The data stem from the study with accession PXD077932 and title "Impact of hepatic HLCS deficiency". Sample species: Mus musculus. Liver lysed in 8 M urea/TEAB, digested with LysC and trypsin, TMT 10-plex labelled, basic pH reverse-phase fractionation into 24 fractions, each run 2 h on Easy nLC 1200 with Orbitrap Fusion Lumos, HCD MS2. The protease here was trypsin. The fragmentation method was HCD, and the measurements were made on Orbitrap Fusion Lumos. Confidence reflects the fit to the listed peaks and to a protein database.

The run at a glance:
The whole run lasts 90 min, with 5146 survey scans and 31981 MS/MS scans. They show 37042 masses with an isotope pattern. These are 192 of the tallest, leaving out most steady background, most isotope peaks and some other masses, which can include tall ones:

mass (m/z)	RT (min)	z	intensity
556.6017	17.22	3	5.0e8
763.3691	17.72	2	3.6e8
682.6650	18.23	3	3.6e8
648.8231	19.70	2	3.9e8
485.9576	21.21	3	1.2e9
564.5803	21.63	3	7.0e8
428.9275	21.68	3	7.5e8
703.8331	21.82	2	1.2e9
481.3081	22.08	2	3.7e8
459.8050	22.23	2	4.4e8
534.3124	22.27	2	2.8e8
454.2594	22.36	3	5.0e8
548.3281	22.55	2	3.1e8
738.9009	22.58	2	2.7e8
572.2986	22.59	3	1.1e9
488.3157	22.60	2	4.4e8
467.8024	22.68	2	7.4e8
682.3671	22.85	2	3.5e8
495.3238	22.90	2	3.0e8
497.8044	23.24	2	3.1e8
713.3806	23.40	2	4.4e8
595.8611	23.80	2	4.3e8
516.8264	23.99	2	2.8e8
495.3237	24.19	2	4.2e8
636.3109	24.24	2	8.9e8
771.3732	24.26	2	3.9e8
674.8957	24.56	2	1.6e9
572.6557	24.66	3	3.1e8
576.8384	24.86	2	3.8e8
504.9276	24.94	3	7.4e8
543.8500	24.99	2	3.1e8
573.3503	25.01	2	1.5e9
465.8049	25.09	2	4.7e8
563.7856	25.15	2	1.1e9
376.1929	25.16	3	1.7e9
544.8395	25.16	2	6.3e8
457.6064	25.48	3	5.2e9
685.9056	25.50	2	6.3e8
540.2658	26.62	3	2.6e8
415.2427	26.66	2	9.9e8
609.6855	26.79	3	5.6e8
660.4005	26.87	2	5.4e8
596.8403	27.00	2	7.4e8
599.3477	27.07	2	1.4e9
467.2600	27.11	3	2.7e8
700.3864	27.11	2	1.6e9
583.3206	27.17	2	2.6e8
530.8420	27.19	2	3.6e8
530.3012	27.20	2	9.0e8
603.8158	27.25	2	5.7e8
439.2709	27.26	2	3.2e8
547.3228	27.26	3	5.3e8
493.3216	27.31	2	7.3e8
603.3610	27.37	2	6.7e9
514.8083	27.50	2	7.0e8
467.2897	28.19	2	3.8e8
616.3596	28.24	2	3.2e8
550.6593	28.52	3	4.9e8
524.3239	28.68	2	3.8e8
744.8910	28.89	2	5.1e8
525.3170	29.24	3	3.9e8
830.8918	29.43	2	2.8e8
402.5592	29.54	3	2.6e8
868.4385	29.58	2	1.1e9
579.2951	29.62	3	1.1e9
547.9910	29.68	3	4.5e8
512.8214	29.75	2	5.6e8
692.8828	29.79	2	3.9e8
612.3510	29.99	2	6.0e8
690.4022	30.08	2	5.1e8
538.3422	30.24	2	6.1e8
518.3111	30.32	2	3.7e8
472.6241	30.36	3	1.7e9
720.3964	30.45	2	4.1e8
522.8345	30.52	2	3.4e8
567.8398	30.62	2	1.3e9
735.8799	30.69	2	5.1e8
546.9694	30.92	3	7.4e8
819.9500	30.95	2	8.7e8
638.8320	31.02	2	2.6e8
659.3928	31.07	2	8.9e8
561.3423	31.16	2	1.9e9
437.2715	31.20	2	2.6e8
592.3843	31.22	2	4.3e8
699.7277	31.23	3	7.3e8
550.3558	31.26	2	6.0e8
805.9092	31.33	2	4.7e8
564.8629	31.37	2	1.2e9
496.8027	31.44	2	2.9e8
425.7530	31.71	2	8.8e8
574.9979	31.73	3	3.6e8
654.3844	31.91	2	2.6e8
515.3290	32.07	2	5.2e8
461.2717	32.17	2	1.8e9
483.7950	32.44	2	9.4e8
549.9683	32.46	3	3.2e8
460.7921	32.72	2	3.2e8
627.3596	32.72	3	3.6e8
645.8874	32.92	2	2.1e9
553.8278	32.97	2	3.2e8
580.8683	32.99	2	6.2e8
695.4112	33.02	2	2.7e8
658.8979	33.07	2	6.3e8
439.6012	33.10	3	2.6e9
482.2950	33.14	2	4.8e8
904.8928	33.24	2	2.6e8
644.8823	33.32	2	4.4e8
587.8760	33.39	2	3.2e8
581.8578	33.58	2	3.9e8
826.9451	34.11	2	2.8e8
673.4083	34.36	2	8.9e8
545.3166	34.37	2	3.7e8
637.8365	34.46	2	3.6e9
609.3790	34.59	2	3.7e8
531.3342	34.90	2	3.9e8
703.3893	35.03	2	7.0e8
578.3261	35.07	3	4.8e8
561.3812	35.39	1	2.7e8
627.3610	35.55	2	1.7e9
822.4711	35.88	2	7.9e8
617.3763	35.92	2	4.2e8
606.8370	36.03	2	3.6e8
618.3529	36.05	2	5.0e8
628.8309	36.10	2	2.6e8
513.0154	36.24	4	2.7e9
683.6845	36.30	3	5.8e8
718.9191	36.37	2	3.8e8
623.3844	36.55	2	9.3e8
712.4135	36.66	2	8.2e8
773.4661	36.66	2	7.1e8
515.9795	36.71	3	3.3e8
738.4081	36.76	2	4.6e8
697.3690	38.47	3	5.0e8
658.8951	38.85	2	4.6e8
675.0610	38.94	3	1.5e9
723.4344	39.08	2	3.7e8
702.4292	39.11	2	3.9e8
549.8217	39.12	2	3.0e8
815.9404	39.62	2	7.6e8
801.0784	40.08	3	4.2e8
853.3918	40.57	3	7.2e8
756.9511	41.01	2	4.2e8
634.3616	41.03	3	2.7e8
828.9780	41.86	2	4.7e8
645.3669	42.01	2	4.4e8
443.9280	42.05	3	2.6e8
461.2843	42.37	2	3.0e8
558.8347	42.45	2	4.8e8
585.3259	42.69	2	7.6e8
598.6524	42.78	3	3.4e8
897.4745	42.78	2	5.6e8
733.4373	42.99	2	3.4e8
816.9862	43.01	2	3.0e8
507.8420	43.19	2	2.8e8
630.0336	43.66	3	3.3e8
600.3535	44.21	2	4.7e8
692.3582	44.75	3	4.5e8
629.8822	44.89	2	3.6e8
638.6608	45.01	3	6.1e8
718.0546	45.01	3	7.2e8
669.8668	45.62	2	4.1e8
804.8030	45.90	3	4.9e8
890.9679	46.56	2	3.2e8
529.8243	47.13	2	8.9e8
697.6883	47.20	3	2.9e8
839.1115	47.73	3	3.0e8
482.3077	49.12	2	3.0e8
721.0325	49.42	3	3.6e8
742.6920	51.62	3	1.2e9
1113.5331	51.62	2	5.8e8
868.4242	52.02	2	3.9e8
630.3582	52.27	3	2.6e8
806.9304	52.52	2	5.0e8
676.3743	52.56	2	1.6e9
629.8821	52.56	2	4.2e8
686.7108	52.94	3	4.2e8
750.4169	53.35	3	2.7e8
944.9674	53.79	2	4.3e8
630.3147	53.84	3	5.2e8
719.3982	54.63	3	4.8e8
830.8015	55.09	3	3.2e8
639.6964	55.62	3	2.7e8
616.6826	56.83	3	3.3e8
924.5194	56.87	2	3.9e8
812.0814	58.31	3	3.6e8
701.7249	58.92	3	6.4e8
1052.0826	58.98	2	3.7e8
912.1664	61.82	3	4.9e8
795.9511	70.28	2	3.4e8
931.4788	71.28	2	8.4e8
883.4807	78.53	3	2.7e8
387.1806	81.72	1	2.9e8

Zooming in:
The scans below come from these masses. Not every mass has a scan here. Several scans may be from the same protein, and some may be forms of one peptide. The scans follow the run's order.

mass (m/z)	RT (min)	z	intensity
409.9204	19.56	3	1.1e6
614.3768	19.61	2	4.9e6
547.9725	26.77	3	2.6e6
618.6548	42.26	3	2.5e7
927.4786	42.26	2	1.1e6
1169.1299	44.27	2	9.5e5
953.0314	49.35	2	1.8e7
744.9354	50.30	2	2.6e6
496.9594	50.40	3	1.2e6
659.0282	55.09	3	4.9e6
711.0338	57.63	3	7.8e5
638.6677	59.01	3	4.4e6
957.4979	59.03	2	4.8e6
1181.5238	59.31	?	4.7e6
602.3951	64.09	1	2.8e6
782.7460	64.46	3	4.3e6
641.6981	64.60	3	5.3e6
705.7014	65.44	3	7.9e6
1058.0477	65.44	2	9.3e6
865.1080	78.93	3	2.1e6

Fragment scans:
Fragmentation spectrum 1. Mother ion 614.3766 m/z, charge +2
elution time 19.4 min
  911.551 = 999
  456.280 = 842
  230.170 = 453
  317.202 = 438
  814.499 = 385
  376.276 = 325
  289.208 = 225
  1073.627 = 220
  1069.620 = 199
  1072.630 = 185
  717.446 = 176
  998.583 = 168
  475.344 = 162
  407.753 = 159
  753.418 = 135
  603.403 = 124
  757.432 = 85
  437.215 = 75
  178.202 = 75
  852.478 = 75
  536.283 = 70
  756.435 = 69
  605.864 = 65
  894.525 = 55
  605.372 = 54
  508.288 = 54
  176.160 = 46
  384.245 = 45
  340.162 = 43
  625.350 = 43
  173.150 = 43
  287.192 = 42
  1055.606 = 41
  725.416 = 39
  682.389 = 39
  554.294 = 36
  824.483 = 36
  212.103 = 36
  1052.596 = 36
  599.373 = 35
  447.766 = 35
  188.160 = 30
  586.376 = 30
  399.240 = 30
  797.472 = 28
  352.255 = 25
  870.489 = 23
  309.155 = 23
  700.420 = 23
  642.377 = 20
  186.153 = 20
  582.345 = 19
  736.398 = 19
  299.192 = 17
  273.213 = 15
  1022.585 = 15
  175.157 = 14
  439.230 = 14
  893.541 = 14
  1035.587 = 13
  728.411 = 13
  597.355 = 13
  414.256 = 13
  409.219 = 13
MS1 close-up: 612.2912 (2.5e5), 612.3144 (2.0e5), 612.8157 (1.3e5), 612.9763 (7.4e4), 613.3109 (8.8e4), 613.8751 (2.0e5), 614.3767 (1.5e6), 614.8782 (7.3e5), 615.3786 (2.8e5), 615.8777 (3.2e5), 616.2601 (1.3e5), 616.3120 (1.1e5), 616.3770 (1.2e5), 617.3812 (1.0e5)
Matched peaks:
y1 +K[+229.1629] 376.276
y2 +V 475.344
y3 +Q 603.403
y4 +N 717.446
y5 +P 814.499
y5++ 407.753
y6 +P 911.551
y6++ 456.280
b1 +[+229.1629]-S 317.202
b2 +P 414.256
b4 +PN 625.350
b6 +QV 852.478
y3-NH3 586.376
y4-NH3 700.420
y5-NH3 797.472
y5-NH3++ 399.240
y6-NH3 894.525
y6-NH3++ 447.766
a1 289.208
a4 597.355
a6 824.483
precursor-H2O++ 605.372
precursor-NH3++ 605.864
PN internal 212.103
PPN internal 309.155
PNQ internal 340.162
PPNQ internal 437.215
PNQV internal 439.230
PPNQV internal 536.283
cleaved tag 230.170
Putative IDs:
#1 [+229.1629]-SPPNQVK[+229.1629] | confident
Source protein: Aldose reductase-related protein 2 (Akr1b8, P45377) (or a close relative)

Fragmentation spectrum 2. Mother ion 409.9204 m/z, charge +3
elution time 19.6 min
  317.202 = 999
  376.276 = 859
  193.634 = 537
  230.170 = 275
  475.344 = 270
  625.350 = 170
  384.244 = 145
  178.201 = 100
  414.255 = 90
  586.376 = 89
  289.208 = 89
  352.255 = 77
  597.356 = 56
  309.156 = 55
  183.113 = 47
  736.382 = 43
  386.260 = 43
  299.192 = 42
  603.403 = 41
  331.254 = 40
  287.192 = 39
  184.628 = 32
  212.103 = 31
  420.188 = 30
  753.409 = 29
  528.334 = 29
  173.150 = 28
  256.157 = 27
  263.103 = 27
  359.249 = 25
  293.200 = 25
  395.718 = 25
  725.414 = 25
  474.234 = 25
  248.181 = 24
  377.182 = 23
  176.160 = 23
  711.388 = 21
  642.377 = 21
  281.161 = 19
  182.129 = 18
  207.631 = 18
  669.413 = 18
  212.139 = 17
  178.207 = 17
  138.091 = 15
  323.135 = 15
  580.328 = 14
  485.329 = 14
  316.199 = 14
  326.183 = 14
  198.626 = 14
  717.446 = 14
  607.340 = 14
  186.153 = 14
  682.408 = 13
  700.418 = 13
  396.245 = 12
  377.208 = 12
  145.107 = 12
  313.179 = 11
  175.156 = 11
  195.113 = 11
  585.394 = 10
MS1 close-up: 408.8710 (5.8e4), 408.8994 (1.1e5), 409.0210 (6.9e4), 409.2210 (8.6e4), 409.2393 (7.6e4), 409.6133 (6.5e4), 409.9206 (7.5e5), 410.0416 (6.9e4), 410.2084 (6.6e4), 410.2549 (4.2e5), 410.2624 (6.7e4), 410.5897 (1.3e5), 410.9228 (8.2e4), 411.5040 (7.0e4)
Same neutral mass as scan 1, in a different charge state and at about the same time. Shared peaks include scan 1's b1, b2, b4, y1, y2, y3 and y4.
Matched peaks:
y1 +K[+229.1629] 376.276
y2 +V 475.344
y3 +Q 603.403
y4 +N 717.446
b1 +[+229.1629]-S 317.202
b2 +P 414.255
b4 +PN 625.350
b5 +Q 753.409
y1-NH3 359.249
y3-H2O 585.394
y3-NH3 586.376
y4-NH3 700.418
b2-H2O 396.245
b4-H2O 607.340
b5-NH3 736.382
a1 289.208
a2 386.260
a4 597.356
a5 725.414
PP internal 195.113
PN internal 212.103
PPN internal 309.156
cleaved tag 230.170
Putative IDs:
#1 [+229.1629]-SPPNQVK[+229.1629] | confident
Source protein: Aldose reductase-related protein 2 (Akr1b8, P45377) (or a close relative)

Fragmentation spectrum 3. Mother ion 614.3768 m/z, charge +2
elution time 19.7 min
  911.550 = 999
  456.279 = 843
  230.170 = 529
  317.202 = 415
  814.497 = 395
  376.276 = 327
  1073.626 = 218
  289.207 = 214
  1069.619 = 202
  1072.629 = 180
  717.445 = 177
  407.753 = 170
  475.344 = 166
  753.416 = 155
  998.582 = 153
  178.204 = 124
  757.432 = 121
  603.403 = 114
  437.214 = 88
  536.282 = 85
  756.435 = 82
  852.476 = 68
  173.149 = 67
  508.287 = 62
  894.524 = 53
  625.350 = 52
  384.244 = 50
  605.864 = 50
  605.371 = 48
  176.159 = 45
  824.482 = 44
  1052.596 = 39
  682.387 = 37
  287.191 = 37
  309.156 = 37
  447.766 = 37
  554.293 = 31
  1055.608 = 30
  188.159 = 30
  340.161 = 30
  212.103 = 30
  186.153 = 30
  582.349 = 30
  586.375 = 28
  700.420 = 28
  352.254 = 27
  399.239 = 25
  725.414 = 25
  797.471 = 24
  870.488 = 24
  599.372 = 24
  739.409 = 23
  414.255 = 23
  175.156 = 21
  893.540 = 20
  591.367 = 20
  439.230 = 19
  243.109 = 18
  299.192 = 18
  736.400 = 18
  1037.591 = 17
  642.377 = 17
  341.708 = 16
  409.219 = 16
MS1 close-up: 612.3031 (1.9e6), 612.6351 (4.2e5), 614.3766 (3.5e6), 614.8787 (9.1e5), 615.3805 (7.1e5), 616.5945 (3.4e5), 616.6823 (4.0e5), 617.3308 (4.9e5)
The same neutral mass as scan 2, in a different charge state and at about the same time. The peaks in common include scan 2's b1, b2, b4, b5, y1, y2, y3 and y4.
Matched peaks:
y1 +K[+229.1629] 376.276
y2 +V 475.344
y3 +Q 603.403
y4 +N 717.445
y5 +P 814.497
y5++ 407.753
y6 +P 911.550
y6++ 456.279
b1 +[+229.1629]-S 317.202
b2 +P 414.255
b4 +PN 625.350
b5 +Q 753.416
b6 +V 852.476
y3-NH3 586.375
y4-NH3 700.420
y5-NH3 797.471
y5-NH3++ 399.239
y6-NH3 894.524
y6-NH3++ 447.766
a1 289.207
a5 725.414
a6 824.482
precursor-H2O++ 605.371
precursor-NH3++ 605.864
PN internal 212.103
NQ internal 243.109
PPN internal 309.156
PNQ internal 340.161
PPNQ internal 437.214
PNQV internal 439.230
PPNQV internal 536.282
cleaved tag 230.170
Putative IDs:
#1 [+229.1629]-SPPNQVK[+229.1629] | confident
Source protein: Aldose reductase-related protein 2 (Akr1b8, P45377) (or a close relative)

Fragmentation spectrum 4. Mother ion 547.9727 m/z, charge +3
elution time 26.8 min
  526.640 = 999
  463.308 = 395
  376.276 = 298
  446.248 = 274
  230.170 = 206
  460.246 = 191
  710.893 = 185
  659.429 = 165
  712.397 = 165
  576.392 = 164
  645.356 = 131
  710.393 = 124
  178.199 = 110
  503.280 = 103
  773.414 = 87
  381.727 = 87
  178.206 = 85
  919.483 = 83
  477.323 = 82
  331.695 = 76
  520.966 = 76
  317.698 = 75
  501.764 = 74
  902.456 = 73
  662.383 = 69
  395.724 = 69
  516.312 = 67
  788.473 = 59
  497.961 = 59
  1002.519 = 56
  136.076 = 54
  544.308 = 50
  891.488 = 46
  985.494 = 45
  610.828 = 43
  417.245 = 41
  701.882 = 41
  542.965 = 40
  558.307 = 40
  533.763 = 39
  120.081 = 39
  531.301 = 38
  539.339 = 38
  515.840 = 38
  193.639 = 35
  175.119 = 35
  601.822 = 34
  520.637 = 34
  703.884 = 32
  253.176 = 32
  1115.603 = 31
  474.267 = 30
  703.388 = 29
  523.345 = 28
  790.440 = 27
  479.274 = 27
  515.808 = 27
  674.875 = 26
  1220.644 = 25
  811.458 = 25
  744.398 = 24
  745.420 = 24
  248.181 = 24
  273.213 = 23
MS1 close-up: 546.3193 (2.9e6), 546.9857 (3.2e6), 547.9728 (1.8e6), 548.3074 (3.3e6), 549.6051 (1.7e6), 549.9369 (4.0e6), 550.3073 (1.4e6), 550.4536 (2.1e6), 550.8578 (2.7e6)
Matched peaks:
y1 +K[+229.1629] 376.276
y2 +S 463.308
y3 +L 576.392
b1++ +[+229.1629]-R 193.639
b3 +FE 662.383
b3++ 331.695
b4 +Q 790.440
b4++ 395.724
b5 +E 919.483
b5++ 460.246
b6++ +M[+15.9949] 533.763
y4-CH4SO 659.429
y5-CH4SO 788.473
b2-NH3 516.312
b3-NH3 645.356
b4-NH3 773.414
b5-NH3 902.456
b6-CH4SO 1002.519
b7-CH4SO 1115.603
a5 891.488
precursor-CH4SO+++ 526.640
imm(F) 120.081
cleaved tag 230.170
Putative IDs:
#1 [+229.1629]-RFEQEM[+15.9949]LSK[+229.1629] | confident
Source protein: STE20-like serine/threonine-protein kinase (Slk, O54988)

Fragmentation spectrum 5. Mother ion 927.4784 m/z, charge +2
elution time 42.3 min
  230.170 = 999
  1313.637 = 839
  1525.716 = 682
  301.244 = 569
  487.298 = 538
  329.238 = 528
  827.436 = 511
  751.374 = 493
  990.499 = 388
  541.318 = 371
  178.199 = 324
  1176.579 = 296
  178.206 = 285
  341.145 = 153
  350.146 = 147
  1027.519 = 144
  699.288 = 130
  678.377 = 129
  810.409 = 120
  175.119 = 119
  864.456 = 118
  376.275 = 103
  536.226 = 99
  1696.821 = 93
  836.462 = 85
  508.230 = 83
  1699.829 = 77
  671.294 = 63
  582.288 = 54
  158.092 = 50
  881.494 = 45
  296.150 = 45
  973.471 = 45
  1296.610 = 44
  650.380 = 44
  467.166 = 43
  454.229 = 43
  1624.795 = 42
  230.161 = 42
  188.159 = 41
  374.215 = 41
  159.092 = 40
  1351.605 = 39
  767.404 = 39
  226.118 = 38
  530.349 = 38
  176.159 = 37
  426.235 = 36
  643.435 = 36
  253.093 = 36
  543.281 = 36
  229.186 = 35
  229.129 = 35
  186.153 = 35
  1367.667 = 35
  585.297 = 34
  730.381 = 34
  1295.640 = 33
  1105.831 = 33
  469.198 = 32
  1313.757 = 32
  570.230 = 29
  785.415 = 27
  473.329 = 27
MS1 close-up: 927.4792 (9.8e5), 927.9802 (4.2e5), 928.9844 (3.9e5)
Matched peaks:
y1 +R 175.119
y3 +QA 374.215
y4 +L 487.298
y6 +QD 730.381
y7 +P 827.436
y8 +Y 990.499
y9 +W 1176.579
y10 +H 1313.637
y12 +PD 1525.716
b1 +[+229.1629]-V 329.238
b3 +PD 541.318
b4 +H 678.377
b5 +W 864.456
b6 +Y 1027.519
b9 +PQD 1367.667
y1-NH3 158.092
y2-NH3 229.129
y5-NH3 585.297
y7-NH3 810.409
y8-NH3 973.471
y10-NH3 1296.610
a1 301.244
a4 650.380
a5 836.462
PQ internal 226.118
DH internal 253.093
PQD internal 341.145
PDH internal 350.146
PQDL internal 454.229
PDHW internal 536.226
PQDLQ internal 582.288
PDHWY internal 699.288
imm(W) 159.092
cleaved tag 230.170
Putative IDs:
#1 [+229.1629]-VPDHWYPQDLQAR | confident
Source protein: Glutathione S-transferase theta-1 (Gstt1, Q64471)

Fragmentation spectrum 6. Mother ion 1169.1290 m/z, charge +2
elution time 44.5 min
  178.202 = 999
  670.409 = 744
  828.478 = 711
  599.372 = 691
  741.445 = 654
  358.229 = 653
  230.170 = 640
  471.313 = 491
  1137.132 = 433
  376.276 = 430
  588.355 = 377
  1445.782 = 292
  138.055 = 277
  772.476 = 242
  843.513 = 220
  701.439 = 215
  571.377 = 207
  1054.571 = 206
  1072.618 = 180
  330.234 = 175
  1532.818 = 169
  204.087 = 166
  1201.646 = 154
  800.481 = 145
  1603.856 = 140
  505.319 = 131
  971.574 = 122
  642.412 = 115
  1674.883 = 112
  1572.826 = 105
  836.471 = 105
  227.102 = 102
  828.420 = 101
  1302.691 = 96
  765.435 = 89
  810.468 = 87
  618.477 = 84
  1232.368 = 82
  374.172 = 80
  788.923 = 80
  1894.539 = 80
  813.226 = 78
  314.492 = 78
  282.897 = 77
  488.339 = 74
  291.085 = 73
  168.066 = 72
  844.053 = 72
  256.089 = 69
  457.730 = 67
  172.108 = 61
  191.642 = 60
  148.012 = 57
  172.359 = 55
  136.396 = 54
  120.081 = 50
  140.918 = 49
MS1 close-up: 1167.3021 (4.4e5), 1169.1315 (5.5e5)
Matched peaks:
y1 +K[+229.1629] 376.276
y2 +E 505.319
y4 +IM[+15.9949] 765.435
y5 +A 836.471
b1 +[+229.1629]-Q 358.229
b2 +L 471.313
b3 +Q 599.372
b4 +A 670.409
b5 +A 741.445
b6 +S 828.478
b8 +PE 1054.571
b9 +F 1201.646
b10 +T 1302.691
b13 +QAA 1572.826
y3-CH4SO 588.355
y4-CH4SO 701.439
y5-CH4SO 772.476
y6-CH4SO 843.513
y7-CH4SO 971.574
y8-CH4SO 1072.618
y11-CH4SO 1445.782
y12-CH4SO 1532.818
y13-CH4SO 1603.856
y14-CH4SO 1674.883
b6-H2O 810.468
a1 330.234
a3 571.377
a4 642.412
a6 800.481
precursor-CH4SO++ 1137.132
PE internal 227.102
PEF internal 374.172
imm(F) 120.081
cleaved tag 230.170
Putative IDs:
#1 [+229.1629]-QLQAASPEFTQAAIM[+15.9949]EK[+229.1629] | confident
Source protein: Aromatic-L-amino-acid decarboxylase (Ddc, O88533)

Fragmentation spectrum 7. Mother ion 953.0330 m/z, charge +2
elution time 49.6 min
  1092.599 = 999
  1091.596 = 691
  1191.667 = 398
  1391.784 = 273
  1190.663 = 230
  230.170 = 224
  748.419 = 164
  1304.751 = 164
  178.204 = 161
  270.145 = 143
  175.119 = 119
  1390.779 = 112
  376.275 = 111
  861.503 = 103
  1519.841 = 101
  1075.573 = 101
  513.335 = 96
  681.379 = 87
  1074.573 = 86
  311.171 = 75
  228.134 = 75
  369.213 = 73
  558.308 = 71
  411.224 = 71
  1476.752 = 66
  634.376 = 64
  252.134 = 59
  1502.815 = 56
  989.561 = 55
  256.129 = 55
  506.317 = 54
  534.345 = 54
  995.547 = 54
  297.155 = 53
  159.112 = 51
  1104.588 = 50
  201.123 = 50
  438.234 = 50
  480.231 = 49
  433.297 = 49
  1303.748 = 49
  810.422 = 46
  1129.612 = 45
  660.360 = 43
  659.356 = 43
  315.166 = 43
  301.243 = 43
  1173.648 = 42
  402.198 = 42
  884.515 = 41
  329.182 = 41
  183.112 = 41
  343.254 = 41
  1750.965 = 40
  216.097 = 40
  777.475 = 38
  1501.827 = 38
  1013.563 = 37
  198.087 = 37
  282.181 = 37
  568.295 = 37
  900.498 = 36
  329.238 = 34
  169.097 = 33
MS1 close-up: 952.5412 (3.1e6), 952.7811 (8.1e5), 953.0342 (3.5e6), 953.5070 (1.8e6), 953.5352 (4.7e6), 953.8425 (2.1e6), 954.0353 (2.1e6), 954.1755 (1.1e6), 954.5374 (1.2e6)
Matched peaks:
y1 +K[+229.1629] 376.275
y2 +G 433.297
y3 +T 534.345
b1 +[+229.1629]-V 329.238
b3 +ND 558.308
b4 +T 659.356
a1 301.243
cleaved tag 230.170
Putative IDs:
#1 [+229.1629]-VNDTIQ[+0.9840]IDLETGK[+229.1629] | possible
Source protein: Small ribosomal subunit protein eS4 (Rps4x, P62702), if the peptide is right

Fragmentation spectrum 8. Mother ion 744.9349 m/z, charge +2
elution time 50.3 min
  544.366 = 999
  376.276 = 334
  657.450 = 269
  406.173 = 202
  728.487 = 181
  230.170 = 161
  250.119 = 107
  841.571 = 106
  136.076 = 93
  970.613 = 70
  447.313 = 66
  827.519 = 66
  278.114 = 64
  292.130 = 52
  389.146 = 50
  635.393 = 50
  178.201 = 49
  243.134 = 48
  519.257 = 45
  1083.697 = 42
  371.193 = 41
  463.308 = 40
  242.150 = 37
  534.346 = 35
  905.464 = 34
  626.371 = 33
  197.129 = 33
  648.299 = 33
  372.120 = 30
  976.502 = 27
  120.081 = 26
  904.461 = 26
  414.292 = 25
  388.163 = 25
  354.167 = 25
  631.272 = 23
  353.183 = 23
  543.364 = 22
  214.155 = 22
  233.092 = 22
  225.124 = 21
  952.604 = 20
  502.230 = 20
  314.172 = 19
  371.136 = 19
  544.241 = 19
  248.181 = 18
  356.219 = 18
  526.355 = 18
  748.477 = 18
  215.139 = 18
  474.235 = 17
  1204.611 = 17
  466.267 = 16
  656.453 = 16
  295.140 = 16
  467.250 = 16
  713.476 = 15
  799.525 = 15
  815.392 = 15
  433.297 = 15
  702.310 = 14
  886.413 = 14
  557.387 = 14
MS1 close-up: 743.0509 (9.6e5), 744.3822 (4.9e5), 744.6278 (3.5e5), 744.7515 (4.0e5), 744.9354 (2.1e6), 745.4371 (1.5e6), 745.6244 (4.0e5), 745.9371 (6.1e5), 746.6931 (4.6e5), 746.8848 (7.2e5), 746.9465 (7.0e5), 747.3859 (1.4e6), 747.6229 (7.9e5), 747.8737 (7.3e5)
Matched peaks:
y1 +K[+229.1629] 376.276
y2 +A 447.313
y3 +P 544.366
y4 +L 657.450
y5 +A 728.487
y6 +L 841.571
y7 +E 970.613
y8 +L 1083.697
b2 +NY 278.114
b3 +Q 406.173
b4 +L 519.257
b5 +E 648.299
y3-H2O 526.355
y7-H2O 952.604
b3-H2O 388.163
b3-NH3 389.146
b4-NH3 502.230
b5-NH3 631.272
b7-NH3 815.392
a2 250.119
QL-CO internal 214.155
LE-CO internal 215.139
LE-H2O internal 225.124
QL internal 242.150
LE internal 243.134
YQ internal 292.130
ELA internal 314.172
QLE-H2O internal 353.183
LEL internal 356.219
QLE internal 371.193
imm(Y) 136.076
cleaved tag 230.170
Putative IDs:
#1 NYQLELALPAK[+229.1629] | confident
Source protein: Antiviral innate immune response receptor RIG-I (Rigi, Q6Q899)

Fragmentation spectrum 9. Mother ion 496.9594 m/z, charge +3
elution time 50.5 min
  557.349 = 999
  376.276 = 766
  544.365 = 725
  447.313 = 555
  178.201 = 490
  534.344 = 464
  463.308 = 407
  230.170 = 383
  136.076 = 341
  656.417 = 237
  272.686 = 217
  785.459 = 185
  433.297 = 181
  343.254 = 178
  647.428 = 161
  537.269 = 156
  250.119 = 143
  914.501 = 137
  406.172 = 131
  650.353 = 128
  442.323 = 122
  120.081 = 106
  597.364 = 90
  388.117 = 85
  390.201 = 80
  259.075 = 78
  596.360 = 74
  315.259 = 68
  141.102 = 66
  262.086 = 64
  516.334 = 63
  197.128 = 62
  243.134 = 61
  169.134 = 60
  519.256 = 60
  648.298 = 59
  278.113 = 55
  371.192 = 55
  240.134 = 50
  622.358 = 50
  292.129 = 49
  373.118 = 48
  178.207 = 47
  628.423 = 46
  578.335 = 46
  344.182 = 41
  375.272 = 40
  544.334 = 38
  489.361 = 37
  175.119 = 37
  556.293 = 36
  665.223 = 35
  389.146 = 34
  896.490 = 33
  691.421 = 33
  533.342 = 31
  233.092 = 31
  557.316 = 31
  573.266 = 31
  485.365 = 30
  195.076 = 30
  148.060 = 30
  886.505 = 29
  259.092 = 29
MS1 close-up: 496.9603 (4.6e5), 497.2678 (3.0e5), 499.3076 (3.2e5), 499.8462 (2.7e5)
Same neutral mass as scan 8, in a different charge state and at about the same time. Shared peaks include scan 8's b2, b3, b4, b5, y1, y2 and y3.
Matched peaks:
y1 +K[+229.1629] 376.276
y2 +A 447.313
y3 +P 544.365
y3++ 272.686
b2 +NY 278.113
b3 +Q 406.172
b4 +L 519.256
b5 +E 648.298
y8-H2O++ 533.342
b3-NH3 389.146
a2 250.119
QLE internal 371.192
imm(Y) 136.076
cleaved tag 230.170
Putative IDs:
#1 NYQLELALPAK[+229.1629] | confident
Source protein: Antiviral innate immune response receptor RIG-I (Rigi, Q6Q899)

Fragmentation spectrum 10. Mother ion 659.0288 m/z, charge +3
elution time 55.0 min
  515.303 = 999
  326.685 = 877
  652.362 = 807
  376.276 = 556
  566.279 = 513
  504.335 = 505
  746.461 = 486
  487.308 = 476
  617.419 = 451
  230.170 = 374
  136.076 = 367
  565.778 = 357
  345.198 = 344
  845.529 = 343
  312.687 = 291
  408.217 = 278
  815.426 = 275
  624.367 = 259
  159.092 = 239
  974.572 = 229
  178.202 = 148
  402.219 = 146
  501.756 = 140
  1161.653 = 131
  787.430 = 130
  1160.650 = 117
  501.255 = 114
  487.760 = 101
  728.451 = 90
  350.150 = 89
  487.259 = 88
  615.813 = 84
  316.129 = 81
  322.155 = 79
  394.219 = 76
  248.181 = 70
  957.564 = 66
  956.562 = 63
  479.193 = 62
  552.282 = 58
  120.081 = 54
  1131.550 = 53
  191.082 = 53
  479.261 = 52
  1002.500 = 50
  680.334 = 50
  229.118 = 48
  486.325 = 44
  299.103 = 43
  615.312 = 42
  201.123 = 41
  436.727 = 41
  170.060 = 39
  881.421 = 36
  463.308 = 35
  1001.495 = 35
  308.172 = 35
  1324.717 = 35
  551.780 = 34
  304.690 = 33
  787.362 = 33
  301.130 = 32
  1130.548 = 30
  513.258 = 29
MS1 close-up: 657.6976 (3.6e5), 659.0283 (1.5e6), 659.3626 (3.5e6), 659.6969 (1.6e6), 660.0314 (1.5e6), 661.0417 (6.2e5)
Matched peaks:
y1 +K[+229.1629] 376.276
y2 +Q 504.335
y3 +L 617.419
y4 +E 746.461
y5 +V 845.529
y6 +E 974.572
y7 +W 1160.650
y10++ +IHY 787.430
b1 +[+229.1629]-N[+0.9840] 345.198
b2 +G 402.219
b3 +I 515.303
b4 +H 652.362
b4++ 326.685
b5 +Y 815.426
b5++ 408.217
b6++ +W 501.255
b7 +E 1130.548
b7++ 565.778
b8++ +V 615.312
y2-H2O 486.325
y4-H2O 728.451
y6-H2O 956.562
a3 487.308
a4 624.367
EV-CO internal 201.123
EV internal 229.118
HY internal 301.130
GIH internal 308.172
WE internal 316.129
YW-CO internal 322.155
YW internal 350.150
YWE internal 479.193
imm(Y) 136.076
imm(W) 159.092
cleaved tag 230.170
b6++ isotope 501.756
y6-H2O isotope 957.564
y7 isotope 1161.653
Putative IDs:
#1 [+229.1629]-N[+0.9840]GIHYWEVELQK[+229.1629] | confident
Source protein: E3 ubiquitin/ISG15 ligase TRIM25 (Trim25, Q61510)

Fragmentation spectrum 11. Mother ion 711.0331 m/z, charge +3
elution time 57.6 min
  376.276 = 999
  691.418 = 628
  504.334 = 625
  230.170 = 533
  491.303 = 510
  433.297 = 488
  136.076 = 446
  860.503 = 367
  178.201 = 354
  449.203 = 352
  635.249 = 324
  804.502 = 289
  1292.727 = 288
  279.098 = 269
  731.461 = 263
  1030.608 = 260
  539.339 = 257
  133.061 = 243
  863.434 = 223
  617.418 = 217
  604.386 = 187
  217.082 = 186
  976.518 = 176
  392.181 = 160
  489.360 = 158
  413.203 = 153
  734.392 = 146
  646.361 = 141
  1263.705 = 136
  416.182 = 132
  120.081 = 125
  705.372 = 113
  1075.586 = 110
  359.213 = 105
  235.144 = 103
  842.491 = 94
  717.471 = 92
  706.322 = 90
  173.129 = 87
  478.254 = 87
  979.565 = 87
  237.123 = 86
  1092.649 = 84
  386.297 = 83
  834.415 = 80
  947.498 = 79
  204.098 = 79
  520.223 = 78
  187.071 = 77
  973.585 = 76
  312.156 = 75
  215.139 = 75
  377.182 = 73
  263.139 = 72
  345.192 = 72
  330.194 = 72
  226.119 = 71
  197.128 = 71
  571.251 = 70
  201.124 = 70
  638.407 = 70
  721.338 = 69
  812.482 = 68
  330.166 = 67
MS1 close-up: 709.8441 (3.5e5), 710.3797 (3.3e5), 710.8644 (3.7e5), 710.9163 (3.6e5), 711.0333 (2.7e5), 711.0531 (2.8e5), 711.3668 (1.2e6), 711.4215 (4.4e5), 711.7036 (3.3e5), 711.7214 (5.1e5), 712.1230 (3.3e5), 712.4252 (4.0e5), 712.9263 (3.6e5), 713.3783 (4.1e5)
Matched peaks:
y1 +K[+229.1629] 376.276
y2 +D 491.303
y3 +I 604.386
y4 +S 691.418
y5 +I 804.502
b2 +TD 217.082
b3 +I 330.166
b3-H2O 312.156
b4-H2O 413.203
PAG internal 226.119
PAGFM[+15.9949] internal 520.223
PAGFM[+15.9949]D internal 635.249
imm(F) 120.081
imm(Y) 136.076
cleaved tag 230.170
Putative IDs:
#1 TDITYPAGFM[+15.9949]DVISIDK[+229.1629] | probable
Source protein: Small ribosomal subunit protein eS4 (Rps4x, P62702)

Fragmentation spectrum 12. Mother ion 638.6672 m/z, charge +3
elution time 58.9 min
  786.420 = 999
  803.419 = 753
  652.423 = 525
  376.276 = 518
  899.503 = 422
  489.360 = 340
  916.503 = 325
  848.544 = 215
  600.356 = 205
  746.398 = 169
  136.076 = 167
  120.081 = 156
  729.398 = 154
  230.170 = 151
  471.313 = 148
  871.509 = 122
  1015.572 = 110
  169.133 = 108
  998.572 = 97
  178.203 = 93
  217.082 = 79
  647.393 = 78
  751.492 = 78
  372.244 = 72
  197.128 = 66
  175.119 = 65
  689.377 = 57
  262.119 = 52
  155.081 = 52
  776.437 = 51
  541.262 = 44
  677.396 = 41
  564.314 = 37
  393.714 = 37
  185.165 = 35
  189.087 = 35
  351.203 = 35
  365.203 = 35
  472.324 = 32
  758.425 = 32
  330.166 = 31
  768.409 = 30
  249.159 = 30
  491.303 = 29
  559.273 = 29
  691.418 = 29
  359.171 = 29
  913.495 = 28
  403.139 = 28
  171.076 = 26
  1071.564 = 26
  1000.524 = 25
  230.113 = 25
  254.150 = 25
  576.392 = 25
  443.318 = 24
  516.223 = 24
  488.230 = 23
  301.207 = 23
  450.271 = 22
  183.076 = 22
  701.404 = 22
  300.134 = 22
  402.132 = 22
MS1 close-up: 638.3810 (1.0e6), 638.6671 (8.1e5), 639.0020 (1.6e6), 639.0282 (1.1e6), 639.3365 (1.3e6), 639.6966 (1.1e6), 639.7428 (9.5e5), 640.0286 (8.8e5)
Matched peaks:
y1 +K[+229.1629] 376.276
y2 +L 489.360
y3 +Y 652.423
y4 +V 751.492
y5 +P 848.544
b2 +TD 217.082
b3 +L 330.166
b6 +TGA 559.273
b6-H2O 541.262
a2 189.087
TGA internal 230.113
imm(F) 120.081
imm(Y) 136.076
cleaved tag 230.170
Putative IDs:
#1 TDLTGAFNMDPVYLK[+229.1629] | confident
Source protein: Aromatic-L-amino-acid decarboxylase (Ddc, O88533)

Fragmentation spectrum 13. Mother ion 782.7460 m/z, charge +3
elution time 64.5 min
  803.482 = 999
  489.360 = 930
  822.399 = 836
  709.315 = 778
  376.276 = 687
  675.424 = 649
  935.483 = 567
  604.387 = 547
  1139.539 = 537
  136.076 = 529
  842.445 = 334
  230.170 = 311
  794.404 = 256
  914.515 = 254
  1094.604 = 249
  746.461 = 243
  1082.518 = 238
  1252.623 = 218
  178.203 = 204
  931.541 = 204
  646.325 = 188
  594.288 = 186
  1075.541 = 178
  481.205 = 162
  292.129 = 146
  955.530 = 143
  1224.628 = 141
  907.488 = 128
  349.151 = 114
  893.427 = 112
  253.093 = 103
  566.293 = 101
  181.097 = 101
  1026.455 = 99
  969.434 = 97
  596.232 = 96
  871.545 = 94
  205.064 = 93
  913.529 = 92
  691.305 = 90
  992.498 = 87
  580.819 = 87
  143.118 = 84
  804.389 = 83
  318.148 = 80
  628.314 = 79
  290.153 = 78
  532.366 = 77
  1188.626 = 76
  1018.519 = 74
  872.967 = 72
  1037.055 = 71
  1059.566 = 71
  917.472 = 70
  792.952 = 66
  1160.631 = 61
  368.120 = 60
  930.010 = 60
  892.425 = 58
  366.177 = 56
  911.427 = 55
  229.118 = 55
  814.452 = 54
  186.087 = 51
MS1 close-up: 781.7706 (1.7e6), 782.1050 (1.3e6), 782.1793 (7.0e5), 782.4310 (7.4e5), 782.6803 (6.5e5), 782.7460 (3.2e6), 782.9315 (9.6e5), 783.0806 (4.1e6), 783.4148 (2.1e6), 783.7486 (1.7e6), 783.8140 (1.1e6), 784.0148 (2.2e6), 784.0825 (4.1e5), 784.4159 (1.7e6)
Matched peaks:
y1 +K[+229.1629] 376.276
y2 +L 489.360
y3 +D 604.387
y4 +A 675.424
y5 +A 746.461
y6 +G 803.482
y7 +Q 931.541
y8 +Y 1094.604
y17++ 1059.566
b2 +ID 229.118
b5 +LDH 594.288
b6 +D 709.315
b7 +L 822.399
b8 +I 935.483
b9 +M[+15.9949] 1082.518
b10 +G 1139.539
b11 +I 1252.623
y7-H2O 913.529
y7-NH3 914.515
b6-H2O 691.305
b7-H2O 804.389
b8-H2O 917.472
b9-CH4SO 1018.519
b10-CH4SO 1075.541
b11-CH4SO 1188.626
a5 566.293
a7 794.404
a8 907.488
a11 1224.628
QG internal 186.087
M[+15.9949]G internal 205.064
DH internal 253.093
YQ internal 292.129
IM[+15.9949]G internal 318.148
YQG internal 349.151
LDH internal 366.177
DHD internal 368.120
DLDH internal 481.205
imm(Y) 136.076
cleaved tag 230.170
Putative IDs:
#1 IDLDHDLIM[+15.9949]GIYQGAADLK[+229.1629] | confident
Source protein: E3 ubiquitin/ISG15 ligase TRIM25 (Trim25, Q61510)

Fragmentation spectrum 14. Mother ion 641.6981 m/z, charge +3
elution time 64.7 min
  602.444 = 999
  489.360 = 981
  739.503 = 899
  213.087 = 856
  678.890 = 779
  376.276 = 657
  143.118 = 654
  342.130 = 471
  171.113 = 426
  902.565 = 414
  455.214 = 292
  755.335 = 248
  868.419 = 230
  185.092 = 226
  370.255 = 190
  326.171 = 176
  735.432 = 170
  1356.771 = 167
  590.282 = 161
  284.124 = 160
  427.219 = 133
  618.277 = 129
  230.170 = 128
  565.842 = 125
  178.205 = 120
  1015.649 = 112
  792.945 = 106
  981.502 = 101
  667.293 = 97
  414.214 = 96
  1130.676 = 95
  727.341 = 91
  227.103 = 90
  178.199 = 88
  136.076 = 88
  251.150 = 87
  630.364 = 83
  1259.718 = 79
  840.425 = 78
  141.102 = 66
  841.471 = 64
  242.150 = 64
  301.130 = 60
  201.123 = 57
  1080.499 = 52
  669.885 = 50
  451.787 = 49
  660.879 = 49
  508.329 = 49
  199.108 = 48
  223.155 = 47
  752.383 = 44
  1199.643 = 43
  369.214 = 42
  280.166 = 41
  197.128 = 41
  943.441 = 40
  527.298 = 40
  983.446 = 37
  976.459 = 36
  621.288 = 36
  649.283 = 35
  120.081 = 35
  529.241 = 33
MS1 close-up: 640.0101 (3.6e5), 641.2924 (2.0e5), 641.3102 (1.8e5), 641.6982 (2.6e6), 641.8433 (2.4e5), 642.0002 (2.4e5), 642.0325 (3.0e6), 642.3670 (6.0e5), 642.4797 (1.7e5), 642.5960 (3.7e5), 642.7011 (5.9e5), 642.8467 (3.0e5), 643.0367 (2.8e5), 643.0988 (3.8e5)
Matched peaks:
y1 +K[+229.1629] 376.276
y2 +I 489.360
y3 +L 602.444
y4 +H 739.503
y4++ 370.255
y5 +Y 902.565
y5++ 451.787
y6 +L 1015.649
y6++ 508.329
y7 +D 1130.676
y7++ 565.842
y8 +E 1259.718
y8++ 630.364
y9 +P 1356.771
y9++ 678.890
y10++ +L 735.432
y11++ +D 792.945
y12++ +P 841.471
b2 +GL 171.113
b3 +A 242.150
y9-H2O++ 669.885
a2 143.118
PD-CO internal 185.092
PE-CO internal 199.108
PD internal 213.087
HL-CO internal 223.155
PE internal 227.103
HL internal 251.150
APD internal 284.124
YH internal 301.130
PDL internal 326.171
PED internal 342.130
LYH internal 414.214
DLPE internal 455.214
LYHL internal 527.298
DLYH internal 529.241
PEDLY internal 618.277
PDLPED internal 667.293
PEDLYH internal 755.335
imm(Y) 136.076
cleaved tag 230.170
Putative IDs:
#1 GLAPDLPEDLYHLIK[+229.1629] | confident
Source protein: Small ribosomal subunit protein uS15 (Rps13, P62301)

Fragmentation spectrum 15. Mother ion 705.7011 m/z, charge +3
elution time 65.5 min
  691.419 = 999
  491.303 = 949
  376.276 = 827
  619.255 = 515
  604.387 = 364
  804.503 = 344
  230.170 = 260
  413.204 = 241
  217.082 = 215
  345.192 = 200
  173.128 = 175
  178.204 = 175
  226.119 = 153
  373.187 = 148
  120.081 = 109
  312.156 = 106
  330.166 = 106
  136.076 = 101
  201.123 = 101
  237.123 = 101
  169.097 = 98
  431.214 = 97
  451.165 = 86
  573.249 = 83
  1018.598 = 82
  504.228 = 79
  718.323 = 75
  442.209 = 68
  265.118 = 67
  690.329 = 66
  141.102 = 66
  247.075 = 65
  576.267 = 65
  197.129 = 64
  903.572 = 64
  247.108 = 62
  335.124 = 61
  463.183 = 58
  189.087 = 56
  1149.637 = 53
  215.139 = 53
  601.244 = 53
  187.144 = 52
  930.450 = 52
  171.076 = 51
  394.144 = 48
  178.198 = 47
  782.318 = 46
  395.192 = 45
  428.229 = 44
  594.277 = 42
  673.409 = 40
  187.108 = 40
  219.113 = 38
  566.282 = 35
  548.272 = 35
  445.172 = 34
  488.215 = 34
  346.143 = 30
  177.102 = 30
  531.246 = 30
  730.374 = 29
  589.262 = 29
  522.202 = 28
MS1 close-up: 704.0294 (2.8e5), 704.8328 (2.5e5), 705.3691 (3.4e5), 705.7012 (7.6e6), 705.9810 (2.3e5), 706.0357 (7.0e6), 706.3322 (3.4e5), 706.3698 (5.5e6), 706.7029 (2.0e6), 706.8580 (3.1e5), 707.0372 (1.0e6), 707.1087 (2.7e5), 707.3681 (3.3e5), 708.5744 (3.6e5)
Relative to scan 11, this peptide measures about 16.00 Da lighter. The peaks in common include that scan's b2, b3, y1, y2, y3, y4 and y5.
Matched peaks:
y1 +K[+229.1629] 376.276
y2 +D 491.303
y3 +I 604.387
y4 +S 691.419
y5 +I 804.503
y6 +V 903.572
y7 +D 1018.598
y8 +M 1149.637
b2 +TD 217.082
b3 +I 330.166
b4 +T 431.214
b5 +Y 594.277
y4-H2O 673.409
b3-H2O 312.156
b4-H2O 413.204
b5-H2O 576.267
a2 189.087
a5 566.282
PA-CO internal 141.102
PA internal 169.097
IS-CO internal 173.128
IT-CO internal 187.144
IT-H2O internal 197.129
IS internal 201.123
IT internal 215.139
PAG internal 226.119
TY-CO internal 237.123
MD internal 247.075
TY-H2O internal 247.108
TY internal 265.118
MDV internal 346.143
PAGF internal 373.187
FMD internal 394.144
GFMD internal 451.165
PAGFM internal 504.228
PAGFMD internal 619.255
imm(F) 120.081
imm(Y) 136.076
cleaved tag 230.170
Putative IDs:
#1 TDITYPAGFMDVISIDK[+229.1629] | confident
Source protein: Small ribosomal subunit protein eS4 (Rps4x, P62702)

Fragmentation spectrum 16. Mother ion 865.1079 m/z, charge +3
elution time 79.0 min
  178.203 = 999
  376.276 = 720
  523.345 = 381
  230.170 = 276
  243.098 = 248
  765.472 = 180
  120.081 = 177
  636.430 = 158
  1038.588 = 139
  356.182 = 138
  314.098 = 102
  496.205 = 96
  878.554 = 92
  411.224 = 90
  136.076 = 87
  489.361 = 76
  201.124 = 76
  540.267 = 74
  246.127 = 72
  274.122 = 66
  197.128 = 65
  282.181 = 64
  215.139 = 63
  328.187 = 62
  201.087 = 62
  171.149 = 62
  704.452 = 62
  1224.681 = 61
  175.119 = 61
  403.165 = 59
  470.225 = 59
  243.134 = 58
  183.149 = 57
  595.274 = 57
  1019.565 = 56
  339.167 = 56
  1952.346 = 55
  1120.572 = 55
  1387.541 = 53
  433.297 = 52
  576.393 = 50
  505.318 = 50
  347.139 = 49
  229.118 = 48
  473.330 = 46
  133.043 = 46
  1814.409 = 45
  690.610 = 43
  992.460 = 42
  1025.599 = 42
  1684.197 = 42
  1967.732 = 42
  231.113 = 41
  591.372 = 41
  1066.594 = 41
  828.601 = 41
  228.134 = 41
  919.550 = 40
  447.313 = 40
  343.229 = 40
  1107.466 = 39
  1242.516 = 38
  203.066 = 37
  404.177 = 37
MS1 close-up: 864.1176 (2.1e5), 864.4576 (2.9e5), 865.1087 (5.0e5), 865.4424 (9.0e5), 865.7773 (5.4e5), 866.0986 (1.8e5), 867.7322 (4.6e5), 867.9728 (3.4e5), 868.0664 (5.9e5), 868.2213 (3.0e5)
Matched peaks:
y1 +K[+229.1629] 376.276
y2 +F 523.345
y3 +L 636.430
y4 +E 765.472
y5 +L 878.554
y6 +C[+57.0215] 1038.588
y8 +SV 1224.681
b2 +[+42.0106]-AE 243.098
b3 +L 356.182
b4 +N 470.225
b9-NH3 992.460
a3 328.187
PLA internal 282.181
C[+57.0215]SV internal 347.139
C[+57.0215]LE internal 403.165
PLAE internal 411.224
PLAEE internal 540.267
imm(F) 120.081
imm(C(cam)) 133.043
cleaved tag 230.170
Putative IDs:
#1 [+42.0106]-AELNPLAEELSC[+57.0215]SVC[+57.0215]LELFK[+229.1629] | confident
Source protein: E3 ubiquitin/ISG15 ligase TRIM25 (Trim25, Q61510)

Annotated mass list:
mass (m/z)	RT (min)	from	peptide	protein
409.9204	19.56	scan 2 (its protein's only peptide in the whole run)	[+229.1629]-SPPNQVK[+229.1629]	Akr1b8 (or a close relative) (rests on one peptide)
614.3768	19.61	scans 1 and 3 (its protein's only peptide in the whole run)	[+229.1629]-SPPNQVK[+229.1629]	Akr1b8 (or a close relative) (rests on one peptide)
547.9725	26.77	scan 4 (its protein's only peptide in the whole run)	[+229.1629]-RFEQEM[+15.9949]LSK[+229.1629]	Slk (rests on one peptide)
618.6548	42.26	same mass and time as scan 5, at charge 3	[+229.1629]-VPDHWYPQDLQAR	Gstt1
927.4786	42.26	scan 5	[+229.1629]-VPDHWYPQDLQAR	Gstt1
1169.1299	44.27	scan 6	[+229.1629]-QLQAASPEFTQAAIM[+15.9949]EK[+229.1629]	Ddc
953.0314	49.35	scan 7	[+229.1629]-VNDTIQ[+0.9840]IDLETGK[+229.1629] (only a guess)	Rps4x, if the peptide is right
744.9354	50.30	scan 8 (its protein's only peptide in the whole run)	NYQLELALPAK[+229.1629]	Rigi (rests on one peptide)
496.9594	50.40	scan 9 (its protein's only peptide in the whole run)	NYQLELALPAK[+229.1629]	Rigi (rests on one peptide)
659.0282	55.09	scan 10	[+229.1629]-N[+0.9840]GIHYWEVELQK[+229.1629]	Trim25
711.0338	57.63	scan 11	TDITYPAGFM[+15.9949]DVISIDK[+229.1629]	Rps4x
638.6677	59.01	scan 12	TDLTGAFNMDPVYLK[+229.1629]	Ddc
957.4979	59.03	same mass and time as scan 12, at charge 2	TDLTGAFNMDPVYLK[+229.1629]	Ddc
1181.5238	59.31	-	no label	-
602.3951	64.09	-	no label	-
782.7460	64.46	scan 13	IDLDHDLIM[+15.9949]GIYQGAADLK[+229.1629]	Trim25
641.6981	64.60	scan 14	GLAPDLPEDLYHLIK[+229.1629]	Rps13
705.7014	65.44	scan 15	TDITYPAGFMDVISIDK[+229.1629]	Rps4x
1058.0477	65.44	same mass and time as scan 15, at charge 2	TDITYPAGFMDVISIDK[+229.1629]	Rps4x
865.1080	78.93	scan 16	[+42.0106]-AELNPLAEELSC[+57.0215]SVC[+57.0215]LELFK[+229.1629]	Trim25

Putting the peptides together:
- Scans 6 and 12: 2 peptides of Aromatic-L-amino-acid decarboxylase (Ddc, O88533). These scans cover residues 166-182 and 320-334 of its 480 residues.
- Scans 10, 13 and 16: 3 peptides of E3 ubiquitin/ISG15 ligase TRIM25 (Trim25, Q61510). These scans cover residues 2-21, 326-344 and 514-525 of its 634 residues.